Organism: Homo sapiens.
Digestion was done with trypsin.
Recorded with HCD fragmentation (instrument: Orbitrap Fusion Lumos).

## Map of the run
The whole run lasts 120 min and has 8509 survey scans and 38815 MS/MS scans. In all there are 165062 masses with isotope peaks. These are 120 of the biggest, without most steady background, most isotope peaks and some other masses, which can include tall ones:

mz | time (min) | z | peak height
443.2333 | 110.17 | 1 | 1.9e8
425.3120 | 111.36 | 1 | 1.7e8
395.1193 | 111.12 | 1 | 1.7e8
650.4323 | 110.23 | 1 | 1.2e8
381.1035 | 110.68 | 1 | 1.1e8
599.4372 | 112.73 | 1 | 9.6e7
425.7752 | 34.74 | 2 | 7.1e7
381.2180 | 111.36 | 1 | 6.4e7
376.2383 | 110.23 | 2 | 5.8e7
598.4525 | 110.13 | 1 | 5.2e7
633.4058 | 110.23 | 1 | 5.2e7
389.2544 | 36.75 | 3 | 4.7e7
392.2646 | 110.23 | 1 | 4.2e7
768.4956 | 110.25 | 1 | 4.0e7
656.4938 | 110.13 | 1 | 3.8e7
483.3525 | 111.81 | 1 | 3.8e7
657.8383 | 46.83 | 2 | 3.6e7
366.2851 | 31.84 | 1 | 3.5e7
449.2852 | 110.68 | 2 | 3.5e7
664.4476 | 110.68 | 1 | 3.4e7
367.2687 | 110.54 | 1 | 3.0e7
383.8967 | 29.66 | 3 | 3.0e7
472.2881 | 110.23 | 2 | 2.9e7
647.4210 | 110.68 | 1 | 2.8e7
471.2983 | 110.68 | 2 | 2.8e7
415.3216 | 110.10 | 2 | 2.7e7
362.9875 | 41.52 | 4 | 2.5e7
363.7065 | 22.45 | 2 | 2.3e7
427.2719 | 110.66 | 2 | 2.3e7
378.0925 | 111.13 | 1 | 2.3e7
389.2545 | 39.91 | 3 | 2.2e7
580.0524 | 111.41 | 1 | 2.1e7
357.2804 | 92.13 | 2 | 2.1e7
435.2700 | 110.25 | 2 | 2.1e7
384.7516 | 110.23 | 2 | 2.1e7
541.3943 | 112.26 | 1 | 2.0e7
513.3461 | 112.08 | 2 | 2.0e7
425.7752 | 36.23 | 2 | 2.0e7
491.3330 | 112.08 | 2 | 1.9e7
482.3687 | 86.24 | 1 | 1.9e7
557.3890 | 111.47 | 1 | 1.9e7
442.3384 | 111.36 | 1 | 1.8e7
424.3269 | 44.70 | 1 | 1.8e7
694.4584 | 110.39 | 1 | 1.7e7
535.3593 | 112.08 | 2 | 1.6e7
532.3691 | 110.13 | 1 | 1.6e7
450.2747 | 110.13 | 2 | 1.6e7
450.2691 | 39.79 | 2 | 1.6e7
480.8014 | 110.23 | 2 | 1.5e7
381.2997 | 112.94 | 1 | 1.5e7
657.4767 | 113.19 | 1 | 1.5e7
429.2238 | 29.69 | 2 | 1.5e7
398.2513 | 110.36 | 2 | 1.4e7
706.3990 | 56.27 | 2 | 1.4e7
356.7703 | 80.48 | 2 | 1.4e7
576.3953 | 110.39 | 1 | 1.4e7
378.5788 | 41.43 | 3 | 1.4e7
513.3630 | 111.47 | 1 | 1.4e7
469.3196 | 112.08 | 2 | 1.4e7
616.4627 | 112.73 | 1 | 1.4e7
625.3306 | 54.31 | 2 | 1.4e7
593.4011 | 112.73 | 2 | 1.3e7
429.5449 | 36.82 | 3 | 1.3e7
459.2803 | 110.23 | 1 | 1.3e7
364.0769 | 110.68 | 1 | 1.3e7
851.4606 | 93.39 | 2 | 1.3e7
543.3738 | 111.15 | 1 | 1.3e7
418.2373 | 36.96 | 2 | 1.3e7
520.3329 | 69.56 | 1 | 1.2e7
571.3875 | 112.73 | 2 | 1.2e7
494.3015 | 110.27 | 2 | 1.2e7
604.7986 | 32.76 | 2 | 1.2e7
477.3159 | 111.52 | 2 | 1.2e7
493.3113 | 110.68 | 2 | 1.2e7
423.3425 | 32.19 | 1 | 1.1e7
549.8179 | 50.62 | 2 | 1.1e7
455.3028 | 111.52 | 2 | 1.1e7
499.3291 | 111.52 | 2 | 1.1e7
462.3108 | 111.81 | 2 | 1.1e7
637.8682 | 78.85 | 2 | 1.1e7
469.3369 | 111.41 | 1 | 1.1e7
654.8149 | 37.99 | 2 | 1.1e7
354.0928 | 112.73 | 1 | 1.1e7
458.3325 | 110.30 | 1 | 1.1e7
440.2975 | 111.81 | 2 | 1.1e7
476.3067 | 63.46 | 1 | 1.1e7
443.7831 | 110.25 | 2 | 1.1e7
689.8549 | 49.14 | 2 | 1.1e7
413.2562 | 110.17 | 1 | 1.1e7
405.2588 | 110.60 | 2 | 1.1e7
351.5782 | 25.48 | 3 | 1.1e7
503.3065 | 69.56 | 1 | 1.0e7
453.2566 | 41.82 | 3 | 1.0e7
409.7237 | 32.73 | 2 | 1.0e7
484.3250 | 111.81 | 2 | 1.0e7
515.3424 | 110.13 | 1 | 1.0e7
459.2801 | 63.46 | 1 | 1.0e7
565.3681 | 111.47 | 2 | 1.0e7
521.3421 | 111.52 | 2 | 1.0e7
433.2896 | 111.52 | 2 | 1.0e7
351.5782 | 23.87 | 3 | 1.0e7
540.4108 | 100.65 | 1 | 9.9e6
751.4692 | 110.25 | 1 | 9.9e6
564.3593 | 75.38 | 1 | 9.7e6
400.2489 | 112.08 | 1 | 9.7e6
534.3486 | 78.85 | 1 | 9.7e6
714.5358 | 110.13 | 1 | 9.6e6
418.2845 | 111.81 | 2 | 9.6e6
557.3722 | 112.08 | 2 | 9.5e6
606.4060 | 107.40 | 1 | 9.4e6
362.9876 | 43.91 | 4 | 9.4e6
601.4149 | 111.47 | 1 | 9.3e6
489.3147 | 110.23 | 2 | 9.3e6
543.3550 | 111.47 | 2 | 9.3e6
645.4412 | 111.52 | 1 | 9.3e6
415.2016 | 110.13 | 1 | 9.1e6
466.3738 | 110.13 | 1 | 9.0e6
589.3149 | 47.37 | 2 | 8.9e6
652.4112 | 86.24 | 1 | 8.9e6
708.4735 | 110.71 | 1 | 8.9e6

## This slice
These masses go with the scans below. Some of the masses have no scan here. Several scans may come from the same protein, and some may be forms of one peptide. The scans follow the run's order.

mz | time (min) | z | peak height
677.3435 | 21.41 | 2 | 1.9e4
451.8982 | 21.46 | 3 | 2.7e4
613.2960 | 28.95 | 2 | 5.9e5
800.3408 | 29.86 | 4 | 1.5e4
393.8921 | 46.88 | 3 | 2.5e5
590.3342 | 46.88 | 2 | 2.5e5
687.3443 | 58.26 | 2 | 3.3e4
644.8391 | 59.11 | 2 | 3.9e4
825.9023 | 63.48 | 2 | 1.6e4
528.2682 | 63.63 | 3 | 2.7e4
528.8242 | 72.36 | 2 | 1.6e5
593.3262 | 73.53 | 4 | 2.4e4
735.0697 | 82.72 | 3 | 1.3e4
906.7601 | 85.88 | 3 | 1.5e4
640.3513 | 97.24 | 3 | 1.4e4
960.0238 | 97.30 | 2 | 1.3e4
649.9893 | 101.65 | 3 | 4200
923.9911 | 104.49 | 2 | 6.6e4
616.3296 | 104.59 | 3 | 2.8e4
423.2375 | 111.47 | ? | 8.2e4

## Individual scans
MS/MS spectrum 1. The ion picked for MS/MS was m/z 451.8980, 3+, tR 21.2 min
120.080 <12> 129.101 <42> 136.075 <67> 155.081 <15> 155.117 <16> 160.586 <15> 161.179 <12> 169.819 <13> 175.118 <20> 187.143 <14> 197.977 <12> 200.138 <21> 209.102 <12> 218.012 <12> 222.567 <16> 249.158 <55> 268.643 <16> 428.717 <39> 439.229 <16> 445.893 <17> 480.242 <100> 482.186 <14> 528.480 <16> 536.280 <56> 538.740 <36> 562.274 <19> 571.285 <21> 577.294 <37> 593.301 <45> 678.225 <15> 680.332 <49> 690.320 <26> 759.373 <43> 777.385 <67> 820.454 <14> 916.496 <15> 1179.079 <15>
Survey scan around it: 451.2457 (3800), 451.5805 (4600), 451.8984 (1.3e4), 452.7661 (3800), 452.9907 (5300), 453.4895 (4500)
Matched peaks: 175.12 -> y1+ | 439.23 -> y3+ | 536.28 -> y4+ | 268.64 -> y4++ | 593.30 -> y5+ | 680.33 -> y6+ | 777.39 -> y7+ | 480.24 -> b4+ | 577.29 -> b5+ | 759.37 -> y7-H2O+ | 428.72 -> y8-H2O++ | 445.89 -> prec-H2O+++ | 155.08 -> int. GP | 136.08 -> Y immonium
Top candidate: KSTYPPSGPTYR (99%)
Source protein: Acid ceramidase (ASAH1, Q13510)

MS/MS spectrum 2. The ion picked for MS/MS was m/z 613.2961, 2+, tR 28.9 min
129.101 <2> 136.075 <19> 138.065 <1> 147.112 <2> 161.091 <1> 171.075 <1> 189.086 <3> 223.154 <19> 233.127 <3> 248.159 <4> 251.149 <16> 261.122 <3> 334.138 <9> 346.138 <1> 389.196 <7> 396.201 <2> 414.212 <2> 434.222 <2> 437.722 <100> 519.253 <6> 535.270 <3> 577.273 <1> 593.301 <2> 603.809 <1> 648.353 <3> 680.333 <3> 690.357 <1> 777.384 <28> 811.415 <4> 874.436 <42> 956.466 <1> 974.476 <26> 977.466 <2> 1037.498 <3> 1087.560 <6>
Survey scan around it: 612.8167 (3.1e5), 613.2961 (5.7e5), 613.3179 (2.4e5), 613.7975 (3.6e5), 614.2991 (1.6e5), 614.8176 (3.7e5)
Compared with scan 1, the neutral mass is about 128.09 Da lighter. The peaks in common include scan 1's y5+, y6+ and y7+.
Matched peaks: 593.30 -> y5+ | 680.33 -> y6+ | 777.38 -> y7+ | 389.20 -> y7++ | 874.44 -> y8+ | 437.72 -> y8++ | 1037.50 -> y9+ | 519.25 -> y9++ | 189.09 -> b2+ | 171.08 -> b2-H2O+ | 334.14 -> b3-H2O+ | 161.09 -> a2+ | 233.13 -> int. YP-CO | 261.12 -> int. YP | 136.08 -> Y immonium
Top candidate: STYPPSGPTYR (99%)
Source protein: Acid ceramidase (ASAH1, Q13510)

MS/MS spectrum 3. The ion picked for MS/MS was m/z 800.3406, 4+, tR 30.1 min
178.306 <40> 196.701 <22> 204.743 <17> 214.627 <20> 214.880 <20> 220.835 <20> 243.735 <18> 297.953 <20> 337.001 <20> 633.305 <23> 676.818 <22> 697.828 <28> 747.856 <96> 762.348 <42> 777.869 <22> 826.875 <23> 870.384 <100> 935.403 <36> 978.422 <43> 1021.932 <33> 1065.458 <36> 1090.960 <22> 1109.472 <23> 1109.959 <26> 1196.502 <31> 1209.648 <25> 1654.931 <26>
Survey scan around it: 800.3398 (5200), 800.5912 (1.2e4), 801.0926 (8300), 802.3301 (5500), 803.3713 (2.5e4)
Matched peaks: 633.31 -> y10++ | 697.83 -> y11++ | 762.35 -> y12++ | 826.88 -> y13++ | 870.38 -> y14++ | 978.42 -> y16++ | 1021.93 -> y17++ | 1065.46 -> y18++
Top candidate: DSTSLSSESSSSSSESEEEDVGEYRPHHR as its M+1 isotope (90%)
Source protein: Band 4.1-like protein 2 (EPB41L2, O43491)

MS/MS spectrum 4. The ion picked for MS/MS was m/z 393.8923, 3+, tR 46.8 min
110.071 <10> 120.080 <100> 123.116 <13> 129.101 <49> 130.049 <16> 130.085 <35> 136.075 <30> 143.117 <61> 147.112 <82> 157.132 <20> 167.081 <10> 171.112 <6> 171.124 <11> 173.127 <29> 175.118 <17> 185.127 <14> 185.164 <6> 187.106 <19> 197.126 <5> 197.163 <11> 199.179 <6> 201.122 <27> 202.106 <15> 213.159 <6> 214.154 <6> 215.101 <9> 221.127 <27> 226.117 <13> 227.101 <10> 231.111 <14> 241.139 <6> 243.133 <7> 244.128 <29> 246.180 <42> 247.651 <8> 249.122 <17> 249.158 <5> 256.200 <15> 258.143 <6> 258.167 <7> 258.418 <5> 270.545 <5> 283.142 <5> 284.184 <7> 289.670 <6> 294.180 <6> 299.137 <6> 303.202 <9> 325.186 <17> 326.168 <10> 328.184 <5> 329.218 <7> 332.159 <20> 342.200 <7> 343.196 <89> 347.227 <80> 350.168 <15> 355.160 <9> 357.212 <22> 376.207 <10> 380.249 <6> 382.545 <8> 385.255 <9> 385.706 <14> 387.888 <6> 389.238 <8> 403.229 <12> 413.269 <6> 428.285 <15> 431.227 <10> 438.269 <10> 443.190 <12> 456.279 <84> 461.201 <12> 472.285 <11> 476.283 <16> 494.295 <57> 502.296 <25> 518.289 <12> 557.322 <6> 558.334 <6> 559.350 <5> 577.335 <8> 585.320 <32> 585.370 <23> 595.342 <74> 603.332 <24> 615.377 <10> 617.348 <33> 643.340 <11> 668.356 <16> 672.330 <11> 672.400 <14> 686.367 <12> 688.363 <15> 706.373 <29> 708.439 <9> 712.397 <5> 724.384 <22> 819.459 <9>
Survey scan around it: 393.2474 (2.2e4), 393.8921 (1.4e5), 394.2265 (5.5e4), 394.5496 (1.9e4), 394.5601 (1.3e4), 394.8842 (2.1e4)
Matched peaks: 147.11 -> y1+ | 246.18 -> y2+ | 347.23 -> y3+ | 494.30 -> y4+ | 247.65 -> y4++ | 595.34 -> y5+ | 724.38 -> y6+ | 244.13 -> b2+ | 343.20 -> b3+ | 456.28 -> b4+ | 585.32 -> b5+ | 686.37 -> b6+ | 129.10 -> y1-H2O+ | 130.09 -> y1-NH3+ | 329.22 -> y3-H2O+ | 476.28 -> y4-H2O+ | 577.34 -> y5-H2O+ | 706.37 -> y6-H2O+ | 819.46 -> y7-H2O+ | 226.12 -> b2-H2O+ | 227.10 -> b2-NH3+ | 325.19 -> b3-H2O+ | 326.17 -> b3-NH3+ | 438.27 -> b4-H2O+ | 668.36 -> b6-H2O+ | 428.29 -> a4+ | 557.32 -> a5+ | 387.89 -> prec-H2O+++ | 173.13 -> int. TV-CO | 185.16 -> int. VL-CO | 187.11 -> int. DV-CO | 201.12 -> int. TV | 213.16 -> int. VL | 215.10 -> int. DV | 221.13 -> int. TF-CO | 231.11 -> int. TF-H2O | 243.13 -> int. LE | 249.12 -> int. TF | 328.18 -> int. DVL | 332.16 -> int. TFT-H2O | 342.20 -> int. VLE | 350.17 -> int. TFT | 120.08 -> F immonium
Top candidate: KDVLETFTVK (99%)
Source protein: CD9 antigen (CD9, P21926)

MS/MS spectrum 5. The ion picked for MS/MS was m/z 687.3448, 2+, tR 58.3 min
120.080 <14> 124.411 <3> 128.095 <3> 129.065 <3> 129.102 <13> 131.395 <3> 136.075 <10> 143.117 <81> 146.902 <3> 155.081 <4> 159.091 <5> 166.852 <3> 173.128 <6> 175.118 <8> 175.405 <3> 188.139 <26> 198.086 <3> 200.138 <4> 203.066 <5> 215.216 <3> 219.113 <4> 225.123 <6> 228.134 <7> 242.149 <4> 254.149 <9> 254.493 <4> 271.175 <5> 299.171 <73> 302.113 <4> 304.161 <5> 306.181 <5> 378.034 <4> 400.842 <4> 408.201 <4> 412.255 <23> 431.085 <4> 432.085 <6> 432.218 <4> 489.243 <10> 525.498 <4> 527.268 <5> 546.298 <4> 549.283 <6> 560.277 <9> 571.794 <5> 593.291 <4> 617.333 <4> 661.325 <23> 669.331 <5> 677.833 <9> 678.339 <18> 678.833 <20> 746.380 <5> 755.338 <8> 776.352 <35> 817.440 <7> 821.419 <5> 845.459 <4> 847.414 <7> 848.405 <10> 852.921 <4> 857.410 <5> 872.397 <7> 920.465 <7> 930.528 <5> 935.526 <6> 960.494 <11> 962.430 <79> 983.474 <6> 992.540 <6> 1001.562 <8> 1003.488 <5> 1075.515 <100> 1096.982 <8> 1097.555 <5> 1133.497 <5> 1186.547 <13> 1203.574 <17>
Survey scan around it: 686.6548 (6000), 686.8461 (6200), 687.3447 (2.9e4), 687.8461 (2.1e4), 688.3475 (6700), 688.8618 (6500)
Matched peaks: 175.12 -> y1+ | 304.16 -> y2+ | 432.22 -> y3+ | 489.24 -> y4+ | 560.28 -> y5+ | 661.33 -> y6+ | 776.35 -> y7+ | 962.43 -> y8+ | 1075.52 -> y9+ | 228.13 -> b2+ | 299.17 -> b3+ | 412.26 -> b4+ | 200.14 -> a2+ | 271.18 -> a3+ | 678.34 -> prec-H2O++ | 678.83 -> prec-NH3++ | 129.07 -> int. AG | 302.11 -> int. WD | 159.09 -> W immonium
Top candidate: NLAIWDTAGQER (99%)
Source protein: Ras-related protein Rab-21 (RAB21, Q9UL25)

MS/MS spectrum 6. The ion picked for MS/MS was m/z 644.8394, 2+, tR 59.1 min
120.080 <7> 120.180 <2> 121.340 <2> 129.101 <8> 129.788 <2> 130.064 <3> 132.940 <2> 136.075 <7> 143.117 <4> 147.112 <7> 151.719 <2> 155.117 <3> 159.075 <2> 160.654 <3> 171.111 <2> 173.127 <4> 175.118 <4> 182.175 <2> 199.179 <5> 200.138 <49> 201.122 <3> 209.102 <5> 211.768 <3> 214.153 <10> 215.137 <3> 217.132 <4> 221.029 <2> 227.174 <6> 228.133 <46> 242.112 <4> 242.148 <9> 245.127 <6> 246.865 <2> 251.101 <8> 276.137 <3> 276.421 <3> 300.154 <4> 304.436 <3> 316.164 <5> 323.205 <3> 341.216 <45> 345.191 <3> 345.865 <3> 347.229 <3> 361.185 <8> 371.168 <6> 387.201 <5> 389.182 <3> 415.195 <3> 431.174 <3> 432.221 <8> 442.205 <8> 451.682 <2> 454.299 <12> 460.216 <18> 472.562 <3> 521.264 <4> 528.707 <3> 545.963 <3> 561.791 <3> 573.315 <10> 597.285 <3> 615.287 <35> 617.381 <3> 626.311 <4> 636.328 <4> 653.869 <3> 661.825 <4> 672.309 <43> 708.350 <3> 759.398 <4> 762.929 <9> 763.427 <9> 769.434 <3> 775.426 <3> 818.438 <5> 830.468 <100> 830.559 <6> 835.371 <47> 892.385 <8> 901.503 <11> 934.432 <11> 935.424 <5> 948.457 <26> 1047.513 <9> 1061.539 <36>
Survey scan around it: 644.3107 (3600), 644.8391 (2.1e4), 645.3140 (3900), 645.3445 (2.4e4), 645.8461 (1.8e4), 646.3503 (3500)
Matched peaks: 147.11 -> y1+ | 615.29 -> y6+ | 672.31 -> y7+ | 835.37 -> y8+ | 948.46 -> y9+ | 1061.54 -> y10+ | 228.13 -> b2+ | 341.22 -> b3+ | 454.30 -> b4+ | 129.10 -> y1-H2O+ | 323.21 -> b3-H2O+ | 200.14 -> a2+ | 636.33 -> prec-NH3++ | 199.18 -> int. IL-CO | 227.17 -> int. IL | 415.20 -> int. YGPP | 136.08 -> Y immonium
Top candidate: [Carbamidomethyl]-GILLYGPPGC[Carbamidomethyl]GK (65%)
Source protein: Vesicle-fusing ATPase (NSF, P46459), if the peptide is right

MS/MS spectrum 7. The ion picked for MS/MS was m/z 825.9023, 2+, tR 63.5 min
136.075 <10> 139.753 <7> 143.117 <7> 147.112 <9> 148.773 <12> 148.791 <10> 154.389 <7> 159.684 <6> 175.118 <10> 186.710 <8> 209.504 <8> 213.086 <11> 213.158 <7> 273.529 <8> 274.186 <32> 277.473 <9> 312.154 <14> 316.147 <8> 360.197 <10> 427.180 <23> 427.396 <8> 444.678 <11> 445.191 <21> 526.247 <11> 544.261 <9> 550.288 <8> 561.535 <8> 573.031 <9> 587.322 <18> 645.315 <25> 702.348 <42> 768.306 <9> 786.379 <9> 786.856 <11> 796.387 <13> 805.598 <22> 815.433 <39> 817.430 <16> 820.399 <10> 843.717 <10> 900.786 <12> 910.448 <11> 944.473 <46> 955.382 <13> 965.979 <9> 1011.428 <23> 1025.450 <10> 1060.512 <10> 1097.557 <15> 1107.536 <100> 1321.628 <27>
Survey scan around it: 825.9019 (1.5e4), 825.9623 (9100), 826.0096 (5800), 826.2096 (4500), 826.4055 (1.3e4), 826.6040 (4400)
Matched peaks: 175.12 -> y1+ | 360.20 -> y3+ | 587.32 -> y5+ | 702.35 -> y6+ | 815.43 -> y7+ | 944.47 -> y8+ | 1107.54 -> y9+ | 1321.63 -> y11+ | 445.19 -> b4+ | 544.26 -> b5+ | 312.15 -> b3-H2O+ | 427.18 -> b4-H2O+ | 526.25 -> b5-H2O+ | 316.15 -> int. SLD | 136.08 -> Y immonium
Top candidate: ESLDVYELDAK[Formyl]QGR (90%)
Source protein: Acid ceramidase (ASAH1, Q13510)

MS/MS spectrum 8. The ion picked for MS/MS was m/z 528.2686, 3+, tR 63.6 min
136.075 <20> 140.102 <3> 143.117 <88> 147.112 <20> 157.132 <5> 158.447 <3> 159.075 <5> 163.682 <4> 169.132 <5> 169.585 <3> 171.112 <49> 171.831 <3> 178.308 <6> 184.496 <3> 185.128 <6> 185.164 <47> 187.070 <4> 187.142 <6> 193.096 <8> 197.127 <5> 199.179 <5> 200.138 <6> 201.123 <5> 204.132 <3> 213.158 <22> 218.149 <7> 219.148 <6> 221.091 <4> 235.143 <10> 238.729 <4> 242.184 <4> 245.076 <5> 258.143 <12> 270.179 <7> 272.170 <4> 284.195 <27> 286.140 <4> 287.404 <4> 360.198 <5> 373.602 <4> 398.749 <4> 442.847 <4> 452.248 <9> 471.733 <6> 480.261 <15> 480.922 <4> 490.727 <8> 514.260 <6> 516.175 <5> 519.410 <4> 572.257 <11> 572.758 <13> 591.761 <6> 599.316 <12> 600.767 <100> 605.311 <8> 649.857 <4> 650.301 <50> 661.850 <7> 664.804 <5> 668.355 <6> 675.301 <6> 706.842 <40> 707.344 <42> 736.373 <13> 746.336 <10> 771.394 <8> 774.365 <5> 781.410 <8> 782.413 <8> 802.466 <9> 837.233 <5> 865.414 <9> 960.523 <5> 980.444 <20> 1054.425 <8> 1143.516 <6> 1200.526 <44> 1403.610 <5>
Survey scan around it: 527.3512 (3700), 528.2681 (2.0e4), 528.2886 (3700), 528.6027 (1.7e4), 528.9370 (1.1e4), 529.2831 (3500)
Matched peaks: 147.11 -> y1+ | 218.15 -> y2+ | 452.25 -> y4+ | 599.32 -> y5+ | 736.37 -> y6+ | 865.41 -> y7+ | 980.44 -> y8+ | 490.73 -> y8++ | 572.26 -> y9++ | 1200.53 -> y10+ | 600.77 -> y10++ | 650.30 -> y11++ | 706.84 -> y12++ | 171.11 -> b2+ | 284.20 -> b3+ | 200.14 -> y2-H2O+ | 201.12 -> y2-NH3+ | 591.76 -> y10-H2O++ | 143.12 -> a2+ | 185.16 -> int. VL-CO | 193.10 -> int. GY-CO | 213.16 -> int. VL | 221.09 -> int. GY | 245.08 -> int. DE | 270.18 -> int. LVG | 136.08 -> Y immonium | 572.76 -> y9++ isotope | 707.34 -> y12++ isotope
Top candidate: AVLVGYDEHFSFAK (99%)
Source protein: Chronophin (PDXP, Q96GD0)

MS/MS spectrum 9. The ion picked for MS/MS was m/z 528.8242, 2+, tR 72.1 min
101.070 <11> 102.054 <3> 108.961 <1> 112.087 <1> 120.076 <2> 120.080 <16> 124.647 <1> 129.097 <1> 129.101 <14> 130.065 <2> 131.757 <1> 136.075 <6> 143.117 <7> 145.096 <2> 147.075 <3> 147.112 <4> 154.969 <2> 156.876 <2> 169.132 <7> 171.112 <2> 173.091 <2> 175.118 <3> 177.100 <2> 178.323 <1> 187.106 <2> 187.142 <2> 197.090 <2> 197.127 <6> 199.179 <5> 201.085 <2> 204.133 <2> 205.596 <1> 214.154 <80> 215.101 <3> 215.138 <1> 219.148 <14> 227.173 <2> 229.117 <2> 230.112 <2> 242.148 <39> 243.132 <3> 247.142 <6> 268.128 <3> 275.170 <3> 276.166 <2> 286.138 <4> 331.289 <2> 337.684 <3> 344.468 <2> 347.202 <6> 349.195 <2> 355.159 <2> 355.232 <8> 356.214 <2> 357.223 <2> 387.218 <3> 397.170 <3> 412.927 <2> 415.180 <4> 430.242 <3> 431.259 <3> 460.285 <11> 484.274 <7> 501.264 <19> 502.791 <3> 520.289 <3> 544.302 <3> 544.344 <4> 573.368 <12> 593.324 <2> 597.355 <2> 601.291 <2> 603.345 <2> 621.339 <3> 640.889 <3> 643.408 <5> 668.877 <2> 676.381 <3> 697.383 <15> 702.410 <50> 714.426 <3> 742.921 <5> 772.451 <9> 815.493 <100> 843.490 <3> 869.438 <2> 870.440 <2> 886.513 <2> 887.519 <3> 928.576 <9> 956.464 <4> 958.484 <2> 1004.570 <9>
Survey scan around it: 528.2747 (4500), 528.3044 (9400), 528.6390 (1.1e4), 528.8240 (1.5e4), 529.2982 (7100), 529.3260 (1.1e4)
Matched peaks: 147.11 -> y1+ | 702.41 -> y6+ | 815.49 -> y7+ | 928.58 -> y8+ | 242.15 -> b2+ | 355.23 -> b3+ | 129.10 -> y1-H2O+ | 101.07 -> a1+ | 214.15 -> a2+ | 143.12 -> int. GL-CO | 171.11 -> int. GL | 199.18 -> int. IL-CO | 215.14 -> int. LE-CO | 227.17 -> int. IL | 243.13 -> int. LE | 102.05 -> E immonium
Top candidate: QILQKGLEK (30%); else QILEKAGGLK (10%)
Different peptides fit this precursor.
Source protein: Cytochrome P450 26B1 (CYP26B1, Q9NR63), if the peptide is right

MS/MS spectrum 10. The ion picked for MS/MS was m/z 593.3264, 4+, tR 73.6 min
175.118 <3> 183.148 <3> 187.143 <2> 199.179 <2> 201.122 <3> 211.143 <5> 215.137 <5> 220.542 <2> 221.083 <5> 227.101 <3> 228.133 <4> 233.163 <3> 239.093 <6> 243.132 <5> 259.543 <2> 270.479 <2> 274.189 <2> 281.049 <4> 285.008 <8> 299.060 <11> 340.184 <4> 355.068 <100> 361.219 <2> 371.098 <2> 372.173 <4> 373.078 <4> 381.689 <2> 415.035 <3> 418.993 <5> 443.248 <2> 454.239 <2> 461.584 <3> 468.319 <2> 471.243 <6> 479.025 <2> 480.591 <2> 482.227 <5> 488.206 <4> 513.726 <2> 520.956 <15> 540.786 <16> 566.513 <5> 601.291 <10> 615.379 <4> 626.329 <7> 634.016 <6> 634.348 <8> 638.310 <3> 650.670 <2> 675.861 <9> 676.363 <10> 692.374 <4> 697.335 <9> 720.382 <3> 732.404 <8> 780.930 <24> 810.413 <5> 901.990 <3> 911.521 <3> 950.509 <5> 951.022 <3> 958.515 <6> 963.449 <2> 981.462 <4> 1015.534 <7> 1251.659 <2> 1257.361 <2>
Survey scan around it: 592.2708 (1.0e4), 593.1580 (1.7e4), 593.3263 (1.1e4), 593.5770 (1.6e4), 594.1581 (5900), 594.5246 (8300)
Matched peaks: 1251.66 -> y10+ | 626.33 -> y10++ | 675.86 -> y11++ | 732.40 -> y12++ | 780.93 -> y13++ | 520.96 -> y13+++ | 901.99 -> y15++ | 950.51 -> y16++ | 634.02 -> y16+++ | 243.13 -> b2+ | 372.17 -> b3+ | 471.24 -> b4+ | 697.34 -> b6+ | 810.41 -> b7+ | 215.14 -> a2+ | 443.25 -> a4+ | 340.18 -> int. PEL | 634.35 -> y16+++ isotope | 676.36 -> y11++ isotope
Top candidate: IEEVPELPLVVEDK[Carbamidomethyl]VEGYKK (10%); else IEEVPELPLVVEDKVEGYK[Carbamidomethyl]K (10%); else IEEVPELPLVVED[Carbamidomethyl]KVEGYKK (5%); else IEEVPELPLVVEDKVE[Carbamidomethyl]GYKK (5%)
Localization is not certain.
Source protein: Large ribosomal subunit protein uL4 (RPL4, P36578), if the peptide is right

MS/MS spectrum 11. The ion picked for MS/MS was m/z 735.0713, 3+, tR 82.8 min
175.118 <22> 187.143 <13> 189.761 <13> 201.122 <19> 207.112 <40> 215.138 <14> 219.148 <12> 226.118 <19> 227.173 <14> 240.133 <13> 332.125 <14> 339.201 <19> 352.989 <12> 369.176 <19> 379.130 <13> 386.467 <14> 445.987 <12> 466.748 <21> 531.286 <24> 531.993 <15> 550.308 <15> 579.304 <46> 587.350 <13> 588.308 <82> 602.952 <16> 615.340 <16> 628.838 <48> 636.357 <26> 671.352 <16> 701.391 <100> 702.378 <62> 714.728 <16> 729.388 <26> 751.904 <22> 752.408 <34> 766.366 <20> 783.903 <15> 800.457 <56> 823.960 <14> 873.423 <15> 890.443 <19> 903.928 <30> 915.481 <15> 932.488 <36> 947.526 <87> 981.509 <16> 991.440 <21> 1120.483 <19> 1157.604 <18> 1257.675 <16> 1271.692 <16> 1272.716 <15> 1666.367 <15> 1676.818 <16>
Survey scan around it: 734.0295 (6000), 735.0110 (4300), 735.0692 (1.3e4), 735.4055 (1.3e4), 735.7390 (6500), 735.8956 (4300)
Matched peaks: 175.12 -> y1+ | 531.29 -> y5+ | 588.31 -> y6+ | 701.39 -> y7+ | 800.46 -> y8+ | 947.53 -> y9+ | 636.36 -> y13++ | 729.39 -> y15++ | 932.49 -> b9+ | 466.75 -> b9++ | 1157.60 -> b12+ | 579.30 -> b12++ | 628.84 -> b13++ | 702.38 -> b14++ | 751.90 -> b15++ | 550.31 -> y11-H2O++ | 226.12 -> int. APG | 752.41 -> b15++ isotope
Top candidate: QRLPGPPDAPGAVFVLGGEGLR (90%)
Source protein: Chronophin (PDXP, Q96GD0)

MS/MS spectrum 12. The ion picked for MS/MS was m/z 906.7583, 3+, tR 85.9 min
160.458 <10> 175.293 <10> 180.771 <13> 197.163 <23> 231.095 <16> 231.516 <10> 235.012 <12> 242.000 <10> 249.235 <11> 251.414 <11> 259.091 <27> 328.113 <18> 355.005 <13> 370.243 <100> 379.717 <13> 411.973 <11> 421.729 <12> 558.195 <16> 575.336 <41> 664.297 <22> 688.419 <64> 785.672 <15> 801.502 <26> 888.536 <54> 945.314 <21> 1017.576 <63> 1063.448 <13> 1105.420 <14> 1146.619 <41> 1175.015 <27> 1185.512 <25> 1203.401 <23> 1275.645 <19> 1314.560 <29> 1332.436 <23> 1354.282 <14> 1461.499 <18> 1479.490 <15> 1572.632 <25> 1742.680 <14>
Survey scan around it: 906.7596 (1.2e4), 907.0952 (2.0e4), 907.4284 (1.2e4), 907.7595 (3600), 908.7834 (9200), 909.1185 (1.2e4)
Matched peaks: 575.34 -> y5+ | 688.42 -> y6+ | 801.50 -> y7+ | 888.54 -> y8+ | 1017.58 -> y9+ | 1146.62 -> y10+ | 1175.02 -> y21++ | 370.24 -> b3+ | 1185.51 -> b11+ | 1314.56 -> b12+ | 1572.63 -> b14+ | 1063.45 -> b19-H2O++ | 231.10 -> int. EE-CO | 259.09 -> int. EE | 558.20 -> int. PAGC[Carbamidomethyl]GD
Top candidate: [Carbamidomethyl]-KAIPAGC[Carbamidomethyl]GDEEEEEEESILDTVLK (30%); else K[Carbamidomethyl]AIPAGC[Carbamidomethyl]GDEEEEEEESILDTVLK (5%)
Localization is not certain.
Source protein: Complexin-2 (CPLX2, Q6PUV4), if the peptide is right

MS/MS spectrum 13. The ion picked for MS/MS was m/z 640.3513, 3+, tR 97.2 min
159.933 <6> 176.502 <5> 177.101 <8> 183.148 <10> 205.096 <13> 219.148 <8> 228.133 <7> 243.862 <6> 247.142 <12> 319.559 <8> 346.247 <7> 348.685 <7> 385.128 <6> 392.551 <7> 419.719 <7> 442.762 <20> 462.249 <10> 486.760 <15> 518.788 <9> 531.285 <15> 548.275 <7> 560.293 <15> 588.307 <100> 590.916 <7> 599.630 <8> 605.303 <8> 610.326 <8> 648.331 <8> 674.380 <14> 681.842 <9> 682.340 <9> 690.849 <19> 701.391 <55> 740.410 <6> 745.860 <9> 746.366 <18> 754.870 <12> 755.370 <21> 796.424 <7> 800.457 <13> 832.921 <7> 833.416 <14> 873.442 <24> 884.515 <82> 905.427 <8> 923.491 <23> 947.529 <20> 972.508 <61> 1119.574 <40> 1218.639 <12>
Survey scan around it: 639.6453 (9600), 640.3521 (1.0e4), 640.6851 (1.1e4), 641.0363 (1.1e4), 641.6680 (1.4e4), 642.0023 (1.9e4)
Against scan 11, the neutral mass is about 284.16 Da lighter. Shared peaks include that scan's y5+, y6+, y7+, y8+ and y9+. Moved by the same mass: scan 11's b9+ to 648.33 (b7+ here), b12+ to 873.44 (b10+ here).
Matched peaks: 531.29 -> y5+ | 588.31 -> y6+ | 701.39 -> y7+ | 800.46 -> y8+ | 947.53 -> y9+ | 648.33 -> b7+ | 873.44 -> b10+ | 972.51 -> b11+ | 1119.57 -> b12+ | 1218.64 -> b13+ | 183.15 -> a2+ | 219.15 -> int. VF-CO | 228.13 -> int. GAV | 247.14 -> int. VF
Top candidate: LPGPPDAPGAVFVLGGEGLR (90%)
Source protein: Chronophin (PDXP, Q96GD0)

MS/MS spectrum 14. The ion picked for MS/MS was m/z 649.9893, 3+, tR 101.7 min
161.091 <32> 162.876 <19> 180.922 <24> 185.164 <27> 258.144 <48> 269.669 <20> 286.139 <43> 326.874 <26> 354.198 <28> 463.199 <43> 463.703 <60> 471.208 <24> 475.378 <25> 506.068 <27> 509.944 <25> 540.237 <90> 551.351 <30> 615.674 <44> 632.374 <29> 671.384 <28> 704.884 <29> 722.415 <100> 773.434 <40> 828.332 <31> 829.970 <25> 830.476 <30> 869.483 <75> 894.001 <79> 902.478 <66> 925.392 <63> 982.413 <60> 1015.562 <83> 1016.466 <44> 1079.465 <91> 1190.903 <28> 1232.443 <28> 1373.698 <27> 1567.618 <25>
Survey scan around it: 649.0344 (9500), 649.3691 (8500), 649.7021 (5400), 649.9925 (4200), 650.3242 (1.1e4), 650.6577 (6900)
Matched peaks: 828.33 -> y6+ | 925.39 -> y7+ | 463.20 -> y7++ | 982.41 -> y8+ | 1079.47 -> y9+ | 540.24 -> y9++ | 551.35 -> b5+ | 722.42 -> b7+ | 869.48 -> b8+
Top candidate: [Carbamidomethyl]-LPGLLGNFPGPFEEEM[Oxidation]K (25%)
Source protein: Acid ceramidase (ASAH1, Q13510), if the peptide is right

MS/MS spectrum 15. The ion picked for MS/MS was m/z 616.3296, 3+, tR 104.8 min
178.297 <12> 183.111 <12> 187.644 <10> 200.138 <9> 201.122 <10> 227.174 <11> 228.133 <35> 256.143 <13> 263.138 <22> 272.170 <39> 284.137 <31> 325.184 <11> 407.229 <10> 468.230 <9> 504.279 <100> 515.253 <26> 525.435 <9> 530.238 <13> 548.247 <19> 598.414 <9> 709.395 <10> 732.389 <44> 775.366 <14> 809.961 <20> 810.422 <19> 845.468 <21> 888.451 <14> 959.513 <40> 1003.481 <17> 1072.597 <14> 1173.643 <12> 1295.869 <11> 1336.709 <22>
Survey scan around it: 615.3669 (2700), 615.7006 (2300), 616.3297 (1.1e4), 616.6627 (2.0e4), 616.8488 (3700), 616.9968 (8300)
Matched peaks: 407.23 -> y3+ | 504.28 -> y4+ | 732.39 -> y6+ | 845.47 -> y7+ | 959.51 -> y8+ | 1072.60 -> y9+ | 1173.64 -> y10+ | 1336.71 -> y11+ | 810.42 -> y13++ | 228.13 -> b3+ | 325.18 -> b4+ | 775.37 -> b7+ | 888.45 -> b8+ | 200.14 -> a3+ | 256.14 -> int. PW-CO | 284.14 -> int. PW | 548.25 -> int. PWYT
Top candidate: GAVPWYTINLDLPPYK (99%)
Source protein: Acid ceramidase (ASAH1, Q13510)

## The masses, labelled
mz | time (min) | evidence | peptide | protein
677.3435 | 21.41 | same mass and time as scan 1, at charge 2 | KSTYPPSGPTYR | ASAH1
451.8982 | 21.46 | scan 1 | KSTYPPSGPTYR | ASAH1
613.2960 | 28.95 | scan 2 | STYPPSGPTYR | ASAH1
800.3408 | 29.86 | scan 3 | DSTSLSSESSSSSSESEEEDVGEYRPHHR as its M+1 isotope | EPB41L2
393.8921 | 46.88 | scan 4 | KDVLETFTVK | CD9
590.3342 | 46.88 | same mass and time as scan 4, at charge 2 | KDVLETFTVK | CD9
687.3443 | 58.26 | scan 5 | NLAIWDTAGQER | RAB21
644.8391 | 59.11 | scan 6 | [Carbamidomethyl]-GILLYGPPGC[Carbamidomethyl]GK (uncertain) | NSF, if the peptide is right
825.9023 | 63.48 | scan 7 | ESLDVYELDAK[Formyl]QGR | ASAH1
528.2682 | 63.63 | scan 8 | AVLVGYDEHFSFAK | PDXP
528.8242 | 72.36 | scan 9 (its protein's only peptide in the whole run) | QILQKGLEK (only a guess) | CYP26B1, if the peptide is right (rests on one peptide)
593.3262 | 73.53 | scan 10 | IEEVPELPLVVEDK[Carbamidomethyl]VEGYKK (only a guess) | RPL4, if the peptide is right
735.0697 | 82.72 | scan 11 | QRLPGPPDAPGAVFVLGGEGLR | PDXP
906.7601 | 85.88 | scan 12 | [Carbamidomethyl]-KAIPAGC[Carbamidomethyl]GDEEEEEEESILDTVLK (only a guess) | CPLX2, if the peptide is right
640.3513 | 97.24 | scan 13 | LPGPPDAPGAVFVLGGEGLR | PDXP
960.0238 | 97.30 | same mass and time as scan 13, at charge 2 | LPGPPDAPGAVFVLGGEGLR | PDXP
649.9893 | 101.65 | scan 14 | [Carbamidomethyl]-LPGLLGNFPGPFEEEM[Oxidation]K (only a guess) | ASAH1, if the peptide is right
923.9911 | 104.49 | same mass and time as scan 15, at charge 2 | GAVPWYTINLDLPPYK | ASAH1
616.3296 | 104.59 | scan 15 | GAVPWYTINLDLPPYK | ASAH1
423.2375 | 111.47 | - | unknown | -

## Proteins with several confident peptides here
- Scans 1, 2, 7 and 15: 4 peptides of Acid ceramidase (ASAH1, Q13510). These scans cover residues 33-60 and 300-313 of its 395 residues. Scan 14 may belong here too.
- Scans 8, 11 and 13: 3 peptides of Chronophin (PDXP, Q96GD0). These scans cover residues 98-119 and 145-158 of its 296 residues.